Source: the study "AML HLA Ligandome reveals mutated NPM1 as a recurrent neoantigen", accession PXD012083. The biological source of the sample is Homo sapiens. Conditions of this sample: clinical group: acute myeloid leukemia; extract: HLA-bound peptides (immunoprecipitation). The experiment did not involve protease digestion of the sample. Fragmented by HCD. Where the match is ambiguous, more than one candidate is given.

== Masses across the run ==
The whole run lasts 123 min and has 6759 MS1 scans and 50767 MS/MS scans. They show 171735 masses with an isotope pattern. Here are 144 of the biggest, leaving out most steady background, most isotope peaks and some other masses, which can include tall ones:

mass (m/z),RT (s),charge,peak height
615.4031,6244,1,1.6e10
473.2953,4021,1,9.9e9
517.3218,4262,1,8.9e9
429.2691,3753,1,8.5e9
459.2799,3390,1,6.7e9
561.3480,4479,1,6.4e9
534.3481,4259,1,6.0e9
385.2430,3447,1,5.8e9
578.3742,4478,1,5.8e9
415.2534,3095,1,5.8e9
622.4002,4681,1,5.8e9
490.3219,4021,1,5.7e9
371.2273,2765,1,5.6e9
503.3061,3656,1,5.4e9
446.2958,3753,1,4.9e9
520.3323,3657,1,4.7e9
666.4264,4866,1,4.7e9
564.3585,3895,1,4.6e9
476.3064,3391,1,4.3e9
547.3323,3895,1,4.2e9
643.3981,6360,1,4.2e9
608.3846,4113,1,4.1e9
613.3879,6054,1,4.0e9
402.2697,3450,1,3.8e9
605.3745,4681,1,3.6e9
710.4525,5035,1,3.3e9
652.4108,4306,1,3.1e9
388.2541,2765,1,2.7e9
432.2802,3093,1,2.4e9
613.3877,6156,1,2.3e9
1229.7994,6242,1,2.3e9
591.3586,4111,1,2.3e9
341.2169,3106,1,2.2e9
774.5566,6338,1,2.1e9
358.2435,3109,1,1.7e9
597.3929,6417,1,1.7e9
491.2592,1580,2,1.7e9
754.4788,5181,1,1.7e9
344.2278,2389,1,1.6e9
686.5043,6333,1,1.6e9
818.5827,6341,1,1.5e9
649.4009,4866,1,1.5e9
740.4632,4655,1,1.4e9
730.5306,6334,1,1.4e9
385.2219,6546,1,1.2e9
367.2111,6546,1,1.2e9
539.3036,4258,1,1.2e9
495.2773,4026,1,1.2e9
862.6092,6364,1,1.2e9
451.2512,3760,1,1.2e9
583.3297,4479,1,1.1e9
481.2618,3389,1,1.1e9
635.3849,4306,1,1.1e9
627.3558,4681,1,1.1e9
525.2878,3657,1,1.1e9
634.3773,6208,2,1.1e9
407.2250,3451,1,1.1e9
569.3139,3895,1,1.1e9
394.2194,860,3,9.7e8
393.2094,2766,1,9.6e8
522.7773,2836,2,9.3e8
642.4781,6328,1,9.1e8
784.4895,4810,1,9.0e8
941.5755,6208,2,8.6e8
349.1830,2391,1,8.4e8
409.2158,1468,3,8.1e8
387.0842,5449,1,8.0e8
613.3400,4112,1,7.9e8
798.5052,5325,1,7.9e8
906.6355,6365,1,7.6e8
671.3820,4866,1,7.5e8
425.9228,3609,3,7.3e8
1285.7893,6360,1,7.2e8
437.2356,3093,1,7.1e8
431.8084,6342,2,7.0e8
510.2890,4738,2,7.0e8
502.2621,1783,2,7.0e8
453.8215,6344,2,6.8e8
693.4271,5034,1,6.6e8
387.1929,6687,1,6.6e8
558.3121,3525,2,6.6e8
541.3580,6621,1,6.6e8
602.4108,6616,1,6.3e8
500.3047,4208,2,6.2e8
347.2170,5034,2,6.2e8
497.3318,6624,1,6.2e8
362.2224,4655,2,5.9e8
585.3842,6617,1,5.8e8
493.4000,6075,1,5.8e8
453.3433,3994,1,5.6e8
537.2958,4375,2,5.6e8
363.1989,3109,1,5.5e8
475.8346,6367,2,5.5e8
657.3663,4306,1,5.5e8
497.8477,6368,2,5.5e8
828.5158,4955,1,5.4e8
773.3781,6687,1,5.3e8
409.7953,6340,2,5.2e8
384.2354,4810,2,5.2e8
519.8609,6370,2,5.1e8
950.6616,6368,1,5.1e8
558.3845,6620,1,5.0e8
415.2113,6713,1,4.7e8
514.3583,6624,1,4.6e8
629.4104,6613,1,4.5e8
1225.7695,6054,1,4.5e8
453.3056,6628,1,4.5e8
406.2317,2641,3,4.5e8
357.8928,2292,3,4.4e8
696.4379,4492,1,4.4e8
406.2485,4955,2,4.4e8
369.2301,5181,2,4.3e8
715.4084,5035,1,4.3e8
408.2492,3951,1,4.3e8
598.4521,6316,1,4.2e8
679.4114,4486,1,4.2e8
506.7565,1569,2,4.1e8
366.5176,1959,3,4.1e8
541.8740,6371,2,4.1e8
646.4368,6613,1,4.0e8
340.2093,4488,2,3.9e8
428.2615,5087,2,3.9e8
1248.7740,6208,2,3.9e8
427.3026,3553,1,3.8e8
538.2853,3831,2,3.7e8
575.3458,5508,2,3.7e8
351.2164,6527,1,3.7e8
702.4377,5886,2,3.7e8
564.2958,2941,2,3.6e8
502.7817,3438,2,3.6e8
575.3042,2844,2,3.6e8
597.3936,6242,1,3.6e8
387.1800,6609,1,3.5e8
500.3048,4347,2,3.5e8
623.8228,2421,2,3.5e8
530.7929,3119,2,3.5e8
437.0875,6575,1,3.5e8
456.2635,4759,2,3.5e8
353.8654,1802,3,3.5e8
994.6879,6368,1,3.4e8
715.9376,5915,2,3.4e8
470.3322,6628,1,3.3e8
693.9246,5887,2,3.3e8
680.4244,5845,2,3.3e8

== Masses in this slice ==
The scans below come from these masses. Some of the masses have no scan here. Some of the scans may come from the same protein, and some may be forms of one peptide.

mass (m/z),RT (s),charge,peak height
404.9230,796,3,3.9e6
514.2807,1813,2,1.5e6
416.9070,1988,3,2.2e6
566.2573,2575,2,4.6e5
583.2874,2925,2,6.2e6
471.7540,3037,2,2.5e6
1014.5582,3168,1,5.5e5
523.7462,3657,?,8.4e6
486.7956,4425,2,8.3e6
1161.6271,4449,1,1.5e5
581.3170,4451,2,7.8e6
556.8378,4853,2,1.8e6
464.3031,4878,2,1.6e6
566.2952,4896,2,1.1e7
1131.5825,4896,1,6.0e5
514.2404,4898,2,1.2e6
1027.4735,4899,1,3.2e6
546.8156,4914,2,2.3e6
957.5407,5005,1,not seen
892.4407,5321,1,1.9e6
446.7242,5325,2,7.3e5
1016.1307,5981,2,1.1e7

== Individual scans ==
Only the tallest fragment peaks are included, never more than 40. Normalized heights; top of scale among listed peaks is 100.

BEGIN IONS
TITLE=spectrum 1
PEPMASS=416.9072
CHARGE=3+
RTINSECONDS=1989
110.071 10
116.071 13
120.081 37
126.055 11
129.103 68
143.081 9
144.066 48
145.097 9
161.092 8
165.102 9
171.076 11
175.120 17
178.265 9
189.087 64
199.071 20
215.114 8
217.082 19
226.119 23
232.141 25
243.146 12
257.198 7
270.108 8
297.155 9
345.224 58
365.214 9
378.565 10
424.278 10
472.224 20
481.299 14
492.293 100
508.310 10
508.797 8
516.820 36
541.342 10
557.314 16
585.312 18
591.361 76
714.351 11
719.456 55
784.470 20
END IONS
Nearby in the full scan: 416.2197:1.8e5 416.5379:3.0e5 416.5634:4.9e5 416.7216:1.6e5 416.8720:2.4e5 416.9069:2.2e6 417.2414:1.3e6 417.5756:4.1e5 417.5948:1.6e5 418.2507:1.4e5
Rank 1: DTANKKVFLGR
Confidence: confident
Protein: Asparagine synthetase [glutamine-hydrolyzing] (ASNS, P08243)
Peaks accounted for:
175.12,y1
232.14,y2
345.22,y3
492.29,y4
591.36,y5
719.46,y6
424.28,y7^2
481.30,y8^2
516.82,y9^2
378.57,y10^3
217.08,b2
215.11,y2-NH3
508.31,y9-NH3^2
199.07,b2-H2O
270.11,b3-H2O
189.09,a2
243.15,int. NK
257.20,int. KK
120.08,Imm-F

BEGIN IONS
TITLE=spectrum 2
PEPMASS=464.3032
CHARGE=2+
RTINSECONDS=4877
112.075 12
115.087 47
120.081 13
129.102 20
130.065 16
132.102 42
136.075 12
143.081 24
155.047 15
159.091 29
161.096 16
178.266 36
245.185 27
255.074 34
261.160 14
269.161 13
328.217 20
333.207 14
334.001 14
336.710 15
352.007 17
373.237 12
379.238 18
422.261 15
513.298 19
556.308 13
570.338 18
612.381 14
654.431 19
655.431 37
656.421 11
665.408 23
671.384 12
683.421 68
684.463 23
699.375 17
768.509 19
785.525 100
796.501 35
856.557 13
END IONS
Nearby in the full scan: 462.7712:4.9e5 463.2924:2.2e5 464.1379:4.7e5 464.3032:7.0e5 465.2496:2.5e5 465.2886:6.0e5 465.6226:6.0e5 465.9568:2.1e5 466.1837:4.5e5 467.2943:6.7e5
Rank 1: AATGRLLLL
Confidence: fairly confident
Protein: Amyloid beta precursor like protein 2 (APLP2, Q06481)
Peaks accounted for:
132.10,y1
245.19,y2
785.53,y7
856.56,y8
143.08,b2
570.34,b6
683.42,b7
796.50,b8
768.51,y7-NH3
665.41,b7-H2O
333.21,b7-H2O^2
115.09,a2

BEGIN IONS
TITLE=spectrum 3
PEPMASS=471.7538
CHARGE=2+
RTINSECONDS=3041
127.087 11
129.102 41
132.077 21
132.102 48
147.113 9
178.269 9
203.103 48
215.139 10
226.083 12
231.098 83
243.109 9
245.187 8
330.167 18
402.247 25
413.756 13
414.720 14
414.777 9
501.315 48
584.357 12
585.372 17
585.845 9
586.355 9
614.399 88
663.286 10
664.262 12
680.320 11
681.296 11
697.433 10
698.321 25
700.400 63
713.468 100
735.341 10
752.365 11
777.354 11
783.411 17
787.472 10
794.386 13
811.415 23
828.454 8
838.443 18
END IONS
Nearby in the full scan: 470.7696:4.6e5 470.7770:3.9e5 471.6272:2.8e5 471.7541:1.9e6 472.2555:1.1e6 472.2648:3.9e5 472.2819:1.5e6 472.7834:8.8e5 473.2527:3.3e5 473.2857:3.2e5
Rank 1: NQDRPSLL
Confidence: confident
Protein: Ceramide synthase 2 (CERS2, Q96G23)
Peaks accounted for:
132.10,y1
245.19,y2
585.37,y5
700.40,y6
828.45,y7
243.11,b2
698.32,b6
811.42,b7
226.08,b2-NH3
680.32,b6-H2O
681.30,b6-NH3
794.39,b7-NH3
783.41,a7

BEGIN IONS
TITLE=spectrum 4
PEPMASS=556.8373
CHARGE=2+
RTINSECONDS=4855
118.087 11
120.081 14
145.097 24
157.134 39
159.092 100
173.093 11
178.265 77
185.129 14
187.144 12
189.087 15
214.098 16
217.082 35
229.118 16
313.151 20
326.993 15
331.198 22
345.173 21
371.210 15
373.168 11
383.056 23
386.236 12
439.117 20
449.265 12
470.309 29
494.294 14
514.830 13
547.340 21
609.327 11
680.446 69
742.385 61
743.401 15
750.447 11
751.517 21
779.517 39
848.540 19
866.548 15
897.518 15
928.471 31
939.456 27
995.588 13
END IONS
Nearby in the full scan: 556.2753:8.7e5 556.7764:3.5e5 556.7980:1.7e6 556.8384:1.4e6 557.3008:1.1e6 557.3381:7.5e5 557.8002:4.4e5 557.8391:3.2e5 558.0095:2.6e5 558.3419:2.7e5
Rank 1: RITVPLVSEV
Confidence: fairly confident
Protein: Extended synaptotagmin-2 (ESYT2, A0FGR8)
Peaks accounted for:
118.09,y1
470.31,b4
680.45,b6
779.52,b7
866.55,b8
995.59,b9
229.12,y2-H2O
848.54,b8-H2O
751.52,a7

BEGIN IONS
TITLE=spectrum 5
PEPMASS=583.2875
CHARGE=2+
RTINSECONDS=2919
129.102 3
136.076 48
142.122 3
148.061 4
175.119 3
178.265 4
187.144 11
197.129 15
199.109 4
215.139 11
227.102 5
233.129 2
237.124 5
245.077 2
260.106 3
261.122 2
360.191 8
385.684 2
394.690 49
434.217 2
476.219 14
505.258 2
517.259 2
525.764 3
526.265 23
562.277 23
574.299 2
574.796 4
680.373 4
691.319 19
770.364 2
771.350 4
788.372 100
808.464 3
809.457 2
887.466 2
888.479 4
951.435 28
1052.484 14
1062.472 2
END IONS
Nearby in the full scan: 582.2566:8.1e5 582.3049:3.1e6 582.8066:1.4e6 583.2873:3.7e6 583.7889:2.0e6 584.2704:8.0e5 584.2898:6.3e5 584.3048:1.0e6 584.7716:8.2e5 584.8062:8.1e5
Rank 1: ITYPEGAMQR
Confidence: confident
Protein: CMP-N-acetylneuraminate-beta-1,4-galactoside alpha-2,3-sialyltransferase (ST3GAL3, Q11203)
Peaks accounted for:
175.12,y1
434.22,y3
505.26,y4
562.28,y5
691.32,y6
788.37,y7
394.69,y7^2
951.44,y8
476.22,y8^2
1052.48,y9
215.14,b2
770.36,y7-H2O
771.35,y7-NH3
385.68,y7-H2O^2
197.13,b2-H2O
360.19,b3-H2O
187.14,a2
199.11,int. PE-CO
227.10,int. PE
233.13,int. YP-CO
260.11,int. MQ
261.12,int. YP
136.08,Imm-Y

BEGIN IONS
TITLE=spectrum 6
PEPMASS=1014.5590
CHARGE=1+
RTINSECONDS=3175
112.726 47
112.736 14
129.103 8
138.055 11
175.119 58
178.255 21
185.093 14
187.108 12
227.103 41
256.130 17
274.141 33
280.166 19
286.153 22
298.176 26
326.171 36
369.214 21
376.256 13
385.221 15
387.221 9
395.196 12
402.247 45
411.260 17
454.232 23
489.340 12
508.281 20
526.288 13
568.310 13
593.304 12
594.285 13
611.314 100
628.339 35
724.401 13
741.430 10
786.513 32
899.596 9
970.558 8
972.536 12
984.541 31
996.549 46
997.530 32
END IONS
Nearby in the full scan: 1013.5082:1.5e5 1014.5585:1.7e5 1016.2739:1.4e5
Rank 1: SVSLPEVQR
Confidence: confident
Protein: Extended synaptotagmin-2 (ESYT2, A0FGR8)
Peaks accounted for:
175.12,y1
402.25,y3
628.34,y5
741.43,y6
187.11,b2
274.14,b3
387.22,b4
611.31,y5-NH3
724.40,y6-NH3
369.21,b4-H2O
996.55,prec-H2O
997.53,prec-NH3
227.10,int. PE
280.17,int. SLP-H2O
298.18,int. SLP
326.17,int. PEV
454.23,int. PEVQ

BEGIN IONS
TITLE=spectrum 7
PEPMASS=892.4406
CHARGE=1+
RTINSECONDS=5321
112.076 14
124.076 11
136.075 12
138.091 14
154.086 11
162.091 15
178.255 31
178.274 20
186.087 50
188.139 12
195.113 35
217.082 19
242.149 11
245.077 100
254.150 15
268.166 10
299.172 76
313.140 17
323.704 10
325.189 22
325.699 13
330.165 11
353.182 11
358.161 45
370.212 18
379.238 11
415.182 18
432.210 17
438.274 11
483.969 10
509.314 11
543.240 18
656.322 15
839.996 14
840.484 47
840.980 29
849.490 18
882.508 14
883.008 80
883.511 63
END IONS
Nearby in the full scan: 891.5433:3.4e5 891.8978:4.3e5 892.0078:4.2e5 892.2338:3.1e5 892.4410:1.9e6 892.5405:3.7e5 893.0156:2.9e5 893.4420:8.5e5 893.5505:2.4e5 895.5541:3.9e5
Rank 1: DEIGQLAF
Confidence: confident
Protein: Activating signal cointegrator 1 complex subunit 3 (ASCC3, Q8N3C0)
Peaks accounted for:
245.08,b2
358.16,b3
415.18,b4
543.24,b5
656.32,b6
217.08,a2
330.17,a3
299.17,int. IGQ

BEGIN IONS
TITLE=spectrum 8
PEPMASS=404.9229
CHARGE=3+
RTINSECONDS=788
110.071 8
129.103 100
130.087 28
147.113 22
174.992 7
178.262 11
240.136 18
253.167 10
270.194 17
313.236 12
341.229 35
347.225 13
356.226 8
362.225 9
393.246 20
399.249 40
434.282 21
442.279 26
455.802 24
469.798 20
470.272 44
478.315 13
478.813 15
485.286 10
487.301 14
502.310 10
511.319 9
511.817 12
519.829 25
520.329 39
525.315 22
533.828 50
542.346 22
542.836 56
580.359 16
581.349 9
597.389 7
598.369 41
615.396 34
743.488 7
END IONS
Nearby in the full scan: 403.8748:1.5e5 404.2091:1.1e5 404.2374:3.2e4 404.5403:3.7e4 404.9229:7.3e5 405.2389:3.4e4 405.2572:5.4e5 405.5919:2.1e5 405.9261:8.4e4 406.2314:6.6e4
Rank 1: RLAEKLRAQK
Confidence: confident
Protein: Pseudouridylate synthase RPUSD4, mitochondrial (RPUSD4, Q96CM3)
Peaks accounted for:
147.11,y1
502.31,y4
615.40,y5
743.49,y6
270.19,b2
341.23,b3
470.27,b4
598.37,b5
356.23,b6^2
434.28,b7^2
469.80,b8^2
533.83,b9^2
129.10,y1-H2O
130.09,y1-NH3
485.29,y4-NH3
519.83,y9-H2O^2
253.17,b2-NH3
580.36,b5-H2O
347.23,b6-H2O^2
525.32,b9-NH3^2
313.24,a3
442.28,a4
399.25,prec-NH3^3

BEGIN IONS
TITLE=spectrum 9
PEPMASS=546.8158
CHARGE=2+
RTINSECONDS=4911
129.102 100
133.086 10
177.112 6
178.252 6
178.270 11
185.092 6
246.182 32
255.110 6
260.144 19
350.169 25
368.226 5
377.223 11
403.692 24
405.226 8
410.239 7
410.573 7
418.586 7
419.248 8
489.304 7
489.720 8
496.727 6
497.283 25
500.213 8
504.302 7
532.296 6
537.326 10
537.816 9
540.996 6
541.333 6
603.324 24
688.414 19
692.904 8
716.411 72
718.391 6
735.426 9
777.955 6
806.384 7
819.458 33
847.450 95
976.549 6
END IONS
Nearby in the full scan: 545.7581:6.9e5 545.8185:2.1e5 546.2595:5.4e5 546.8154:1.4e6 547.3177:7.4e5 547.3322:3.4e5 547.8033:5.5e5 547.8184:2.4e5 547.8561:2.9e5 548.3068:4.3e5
Rank 1: DRFLALMKV
Confidence: fairly confident
Protein: Cyclin-G2 (CCNG2, Q16589)
Peaks accounted for:
246.18,y2
377.22,y3
489.30,y8^2
603.32,b5
716.41,b6
847.45,b7
255.11,b2-NH3
688.41,a6
819.46,a7
537.82,prec-H2O^2

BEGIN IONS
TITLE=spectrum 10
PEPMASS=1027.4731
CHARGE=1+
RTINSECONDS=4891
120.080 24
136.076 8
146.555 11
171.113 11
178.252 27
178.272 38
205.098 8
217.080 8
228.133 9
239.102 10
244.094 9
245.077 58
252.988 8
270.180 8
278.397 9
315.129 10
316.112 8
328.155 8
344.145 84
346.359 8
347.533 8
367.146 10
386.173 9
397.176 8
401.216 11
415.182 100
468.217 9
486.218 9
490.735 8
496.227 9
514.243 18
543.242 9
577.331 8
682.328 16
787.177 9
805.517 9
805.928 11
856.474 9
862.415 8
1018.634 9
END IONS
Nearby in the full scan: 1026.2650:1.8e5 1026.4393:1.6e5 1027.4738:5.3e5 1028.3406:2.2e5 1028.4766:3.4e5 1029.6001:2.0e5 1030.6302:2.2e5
Rank 1: DEVAVAGFGY
Confidence: confident
Protein: CMP-N-acetylneuraminate-beta-1,4-galactoside alpha-2,3-sialyltransferase (ST3GAL3, Q11203)
Peaks accounted for:
239.10,y2
386.17,y3
245.08,b2
344.15,b3
415.18,b4
217.08,a2
171.11,int. VA
205.10,int. GF
228.13,int. VAG
270.18,int. VAV
120.08,Imm-F
136.08,Imm-Y

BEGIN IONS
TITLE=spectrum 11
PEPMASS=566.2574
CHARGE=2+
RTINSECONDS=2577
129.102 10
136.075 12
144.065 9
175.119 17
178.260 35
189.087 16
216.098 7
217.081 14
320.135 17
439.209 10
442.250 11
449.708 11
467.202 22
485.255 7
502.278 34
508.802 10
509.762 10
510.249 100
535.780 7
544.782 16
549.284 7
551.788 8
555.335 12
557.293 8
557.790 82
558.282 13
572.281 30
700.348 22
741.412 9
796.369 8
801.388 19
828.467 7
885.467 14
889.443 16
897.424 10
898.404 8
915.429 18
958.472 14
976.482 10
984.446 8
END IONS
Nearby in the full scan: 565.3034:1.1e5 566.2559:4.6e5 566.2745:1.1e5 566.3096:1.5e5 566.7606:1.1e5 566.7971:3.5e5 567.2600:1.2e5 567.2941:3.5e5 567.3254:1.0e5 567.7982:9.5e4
Rank 1: DTNTQSFYR
Confidence: confident
Protein: F-box only protein 25 (FBXO25, Q8TCJ0)
Peaks accounted for:
175.12,y1
485.26,y3
572.28,y4
700.35,y5
801.39,y6
915.43,y7
217.08,b2
897.42,y7-H2O
898.40,y7-NH3
449.71,y7-NH3^2
189.09,a2
136.08,Imm-Y

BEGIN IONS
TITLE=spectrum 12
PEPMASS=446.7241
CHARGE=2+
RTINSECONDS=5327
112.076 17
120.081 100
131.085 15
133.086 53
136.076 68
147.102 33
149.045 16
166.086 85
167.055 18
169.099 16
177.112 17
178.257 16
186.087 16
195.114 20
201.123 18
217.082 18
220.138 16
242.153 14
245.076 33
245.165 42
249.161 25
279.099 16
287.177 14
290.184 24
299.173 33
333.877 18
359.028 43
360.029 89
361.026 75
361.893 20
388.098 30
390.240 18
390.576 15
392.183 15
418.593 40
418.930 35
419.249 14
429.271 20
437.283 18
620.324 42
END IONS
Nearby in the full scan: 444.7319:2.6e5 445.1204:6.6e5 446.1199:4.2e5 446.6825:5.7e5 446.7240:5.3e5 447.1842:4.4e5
Rank 1: DEIGQLAF
Confidence: leaning
Protein: Activating signal cointegrator 1 complex subunit 3 (ASCC3, Q8N3C0), if the peptide is right
Peaks accounted for:
166.09,y1
245.08,b2
217.08,a2
120.08,Imm-F

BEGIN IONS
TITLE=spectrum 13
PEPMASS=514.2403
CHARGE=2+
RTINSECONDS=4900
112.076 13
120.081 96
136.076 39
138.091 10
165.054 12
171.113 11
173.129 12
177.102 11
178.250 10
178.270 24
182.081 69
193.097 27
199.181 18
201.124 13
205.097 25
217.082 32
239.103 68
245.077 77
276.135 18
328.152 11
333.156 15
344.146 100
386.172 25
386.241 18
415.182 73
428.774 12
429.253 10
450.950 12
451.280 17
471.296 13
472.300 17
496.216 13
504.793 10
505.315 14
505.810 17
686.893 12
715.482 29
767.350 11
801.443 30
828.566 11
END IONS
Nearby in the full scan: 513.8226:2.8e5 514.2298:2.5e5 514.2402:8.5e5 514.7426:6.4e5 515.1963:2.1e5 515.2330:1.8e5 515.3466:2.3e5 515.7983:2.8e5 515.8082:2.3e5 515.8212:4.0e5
Same neutral mass as scan 10, at another charge and at about the same time. The peaks in common include that scan's b2, b3, b4, y2 and y3.
Rank 1: DEVAVAGFGY
Confidence: confident
Protein: CMP-N-acetylneuraminate-beta-1,4-galactoside alpha-2,3-sialyltransferase (ST3GAL3, Q11203)
Peaks accounted for:
182.08,y1
239.10,y2
386.17,y3
245.08,b2
344.15,b3
415.18,b4
217.08,a2
171.11,int. VA
177.10,int. GF-CO
205.10,int. GF
276.14,int. AGF
333.16,int. AGFG
120.08,Imm-F
136.08,Imm-Y

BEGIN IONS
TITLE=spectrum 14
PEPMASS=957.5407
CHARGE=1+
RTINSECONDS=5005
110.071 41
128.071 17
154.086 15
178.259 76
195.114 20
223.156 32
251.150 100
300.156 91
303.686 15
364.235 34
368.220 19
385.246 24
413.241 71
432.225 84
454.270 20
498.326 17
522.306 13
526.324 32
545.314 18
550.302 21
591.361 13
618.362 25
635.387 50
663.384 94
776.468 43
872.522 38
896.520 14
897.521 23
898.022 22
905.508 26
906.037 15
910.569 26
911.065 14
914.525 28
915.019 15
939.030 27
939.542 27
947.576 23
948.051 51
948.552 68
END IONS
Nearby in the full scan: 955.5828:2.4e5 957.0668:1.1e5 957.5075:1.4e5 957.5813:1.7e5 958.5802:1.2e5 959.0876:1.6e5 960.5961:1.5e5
Rank 1: GEIILHLY
Confidence: confident
Protein: Asparagine synthetase [glutamine-hydrolyzing] (ASNS, P08243)
Peaks accounted for:
432.23,y3
545.31,y4
300.16,b3
413.24,b4
526.32,b5
663.38,b6
776.47,b7
385.25,a4
635.39,a6
364.24,int. ILH
110.07,Imm-H

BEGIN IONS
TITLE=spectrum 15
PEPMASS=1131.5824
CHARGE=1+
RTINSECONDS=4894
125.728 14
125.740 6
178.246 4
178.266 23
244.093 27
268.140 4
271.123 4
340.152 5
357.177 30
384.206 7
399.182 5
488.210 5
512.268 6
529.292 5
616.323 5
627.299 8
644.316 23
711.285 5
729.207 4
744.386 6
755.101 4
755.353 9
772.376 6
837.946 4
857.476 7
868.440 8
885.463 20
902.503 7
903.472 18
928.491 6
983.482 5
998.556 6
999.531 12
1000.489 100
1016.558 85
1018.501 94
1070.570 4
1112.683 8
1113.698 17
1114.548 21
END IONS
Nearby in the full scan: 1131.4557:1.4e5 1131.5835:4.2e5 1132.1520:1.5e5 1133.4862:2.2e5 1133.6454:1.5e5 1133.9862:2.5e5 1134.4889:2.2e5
Rank 1: DQLMRQLDL
Confidence: confident
Protein: Tumor necrosis factor receptor superfamily member 10A (TNFRSF10A, O00220)
Peaks accounted for:
1016.56,y8
244.09,b2
357.18,b3
644.32,b5
772.38,b6
885.46,b7
1000.49,b8
998.56,y8-H2O
999.53,y8-NH3
627.30,b5-NH3
755.35,b6-NH3
868.44,b7-NH3
616.32,a5
744.39,a6
1114.55,prec-NH3
529.29,int. QLMR

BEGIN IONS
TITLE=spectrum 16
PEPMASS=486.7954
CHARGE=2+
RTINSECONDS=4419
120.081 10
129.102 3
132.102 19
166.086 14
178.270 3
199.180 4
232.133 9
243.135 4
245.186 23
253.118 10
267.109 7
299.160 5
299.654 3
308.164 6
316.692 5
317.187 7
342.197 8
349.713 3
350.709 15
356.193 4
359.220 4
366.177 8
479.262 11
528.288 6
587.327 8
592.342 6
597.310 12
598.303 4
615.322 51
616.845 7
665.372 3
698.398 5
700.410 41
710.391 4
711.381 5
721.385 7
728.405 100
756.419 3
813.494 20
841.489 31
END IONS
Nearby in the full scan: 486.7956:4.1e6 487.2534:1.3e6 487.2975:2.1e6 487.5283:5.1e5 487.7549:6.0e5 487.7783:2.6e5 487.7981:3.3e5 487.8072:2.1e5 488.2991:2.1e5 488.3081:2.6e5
Rank 1: TVRGNSLIL
Confidence: tentative
Lower-ranked matches: KGGERLSIL - doubtful; TVRGNLSIL - doubtful
Fragments explained for the leading candidate:
132.10,y1
245.19,y2
528.29,b5
615.32,b6
308.16,b6^2
728.41,b7
841.49,b8
597.31,b6-H2O
299.16,b6-H2O^2
299.65,b6-NH3^2
710.39,b7-H2O
711.38,b7-NH3
356.19,b7-NH3^2
587.33,a6
700.41,a7
813.49,a8

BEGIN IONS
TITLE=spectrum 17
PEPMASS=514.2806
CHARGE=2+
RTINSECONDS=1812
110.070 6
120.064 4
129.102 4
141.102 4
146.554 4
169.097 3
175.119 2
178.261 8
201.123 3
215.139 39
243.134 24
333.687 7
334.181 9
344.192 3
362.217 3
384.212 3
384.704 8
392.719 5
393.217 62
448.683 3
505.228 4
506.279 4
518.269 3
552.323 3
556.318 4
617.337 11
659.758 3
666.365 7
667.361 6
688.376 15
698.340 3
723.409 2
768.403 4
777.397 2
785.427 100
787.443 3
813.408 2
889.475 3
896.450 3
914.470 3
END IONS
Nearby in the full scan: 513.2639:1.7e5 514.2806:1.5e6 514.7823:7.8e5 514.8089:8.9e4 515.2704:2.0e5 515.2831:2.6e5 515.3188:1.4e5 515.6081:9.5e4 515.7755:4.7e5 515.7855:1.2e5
Rank 1: IEPAVRGANT
Confidence: confident
Protein: Extended synaptotagmin-2 (ESYT2, A0FGR8)
Peaks accounted for:
120.06,y1
518.27,y5
617.34,y6
688.38,y7
785.43,y8
393.22,y8^2
914.47,y9
243.13,b2
723.41,b7
768.40,y8-NH3
384.21,y8-H2O^2
384.70,y8-NH3^2
215.14,a2
141.10,int. PA-CO
169.10,int. PA
552.32,int. PAVRGA

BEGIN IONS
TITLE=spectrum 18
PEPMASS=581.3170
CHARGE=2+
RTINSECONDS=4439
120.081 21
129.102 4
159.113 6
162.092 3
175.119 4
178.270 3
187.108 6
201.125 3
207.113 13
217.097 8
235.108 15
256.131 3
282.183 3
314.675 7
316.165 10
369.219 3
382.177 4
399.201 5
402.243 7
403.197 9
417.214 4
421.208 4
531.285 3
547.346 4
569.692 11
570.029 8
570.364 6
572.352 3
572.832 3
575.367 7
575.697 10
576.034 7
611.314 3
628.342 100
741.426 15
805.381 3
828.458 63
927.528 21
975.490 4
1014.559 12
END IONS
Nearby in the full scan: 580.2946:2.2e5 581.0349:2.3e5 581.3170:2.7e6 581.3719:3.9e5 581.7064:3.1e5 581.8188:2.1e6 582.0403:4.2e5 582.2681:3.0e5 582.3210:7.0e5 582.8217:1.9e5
Compared with scan 6, this peptide measures about 147.07 Da heavier. The peaks in common include scan 6's y1, y3, y5 and y6. Shifted by that mass: scan 6's b3 to 421.21 (b4 here).
Rank 1: FSVSLPEVQR
Confidence: confident
Protein: Extended synaptotagmin-2 (ESYT2, A0FGR8)
Peaks accounted for:
175.12,y1
402.24,y3
531.29,y4
628.34,y5
314.68,y5^2
741.43,y6
828.46,y7
927.53,y8
1014.56,y9
235.11,b2
421.21,b4
611.31,y5-NH3
217.10,b2-H2O
316.17,b3-H2O
403.20,b4-H2O
207.11,a2
159.11,int. SV-CO
187.11,int. SV
201.13,int. SL
120.08,Imm-F

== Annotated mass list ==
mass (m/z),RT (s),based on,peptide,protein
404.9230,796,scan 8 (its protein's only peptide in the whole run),RLAEKLRAQK,RPUSD4 (rests on one peptide)
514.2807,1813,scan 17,IEPAVRGANT,ESYT2
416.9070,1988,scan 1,DTANKKVFLGR,ASNS
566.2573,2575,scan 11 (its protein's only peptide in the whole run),DTNTQSFYR,FBXO25 (rests on one peptide)
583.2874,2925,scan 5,ITYPEGAMQR,ST3GAL3
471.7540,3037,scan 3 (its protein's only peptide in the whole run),NQDRPSLL,CERS2 (rests on one peptide)
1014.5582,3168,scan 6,SVSLPEVQR,ESYT2
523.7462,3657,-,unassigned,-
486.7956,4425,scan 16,TVRGNSLIL (uncertain),-
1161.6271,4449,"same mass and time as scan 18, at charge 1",FSVSLPEVQR,ESYT2
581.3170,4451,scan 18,FSVSLPEVQR,ESYT2
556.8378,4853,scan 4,RITVPLVSEV,ESYT2
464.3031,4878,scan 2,AATGRLLLL,APLP2
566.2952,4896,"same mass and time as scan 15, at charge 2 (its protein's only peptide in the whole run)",DQLMRQLDL,TNFRSF10A (rests on one peptide)
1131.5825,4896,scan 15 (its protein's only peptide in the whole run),DQLMRQLDL,TNFRSF10A (rests on one peptide)
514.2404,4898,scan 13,DEVAVAGFGY,ST3GAL3
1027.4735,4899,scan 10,DEVAVAGFGY,ST3GAL3
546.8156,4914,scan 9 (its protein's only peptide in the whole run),DRFLALMKV,CCNG2 (rests on one peptide)
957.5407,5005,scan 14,GEIILHLY,ASNS
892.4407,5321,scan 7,DEIGQLAF,ASCC3
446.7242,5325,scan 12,DEIGQLAF (uncertain),"ASCC3, if the peptide is right"
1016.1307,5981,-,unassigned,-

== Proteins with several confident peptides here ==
- Scans 1 and 14: 2 peptides of Asparagine synthetase [glutamine-hydrolyzing] (ASNS, P08243). These scans cover residues 98-105 and 127-137 of its 561 residues.
- Scans 4, 6, 17 and 18: 4 peptides of Extended synaptotagmin-2 (ESYT2, A0FGR8). These scans cover residues 221-230, 364-373 and 858-867 of its 921 residues.
- Scans 5, 10 and 13: 2 peptides of CMP-N-acetylneuraminate-beta-1,4-galactoside alpha-2,3-sialyltransferase (ST3GAL3, Q11203). These scans cover residues 207-216 and 315-324 of its 375 residues.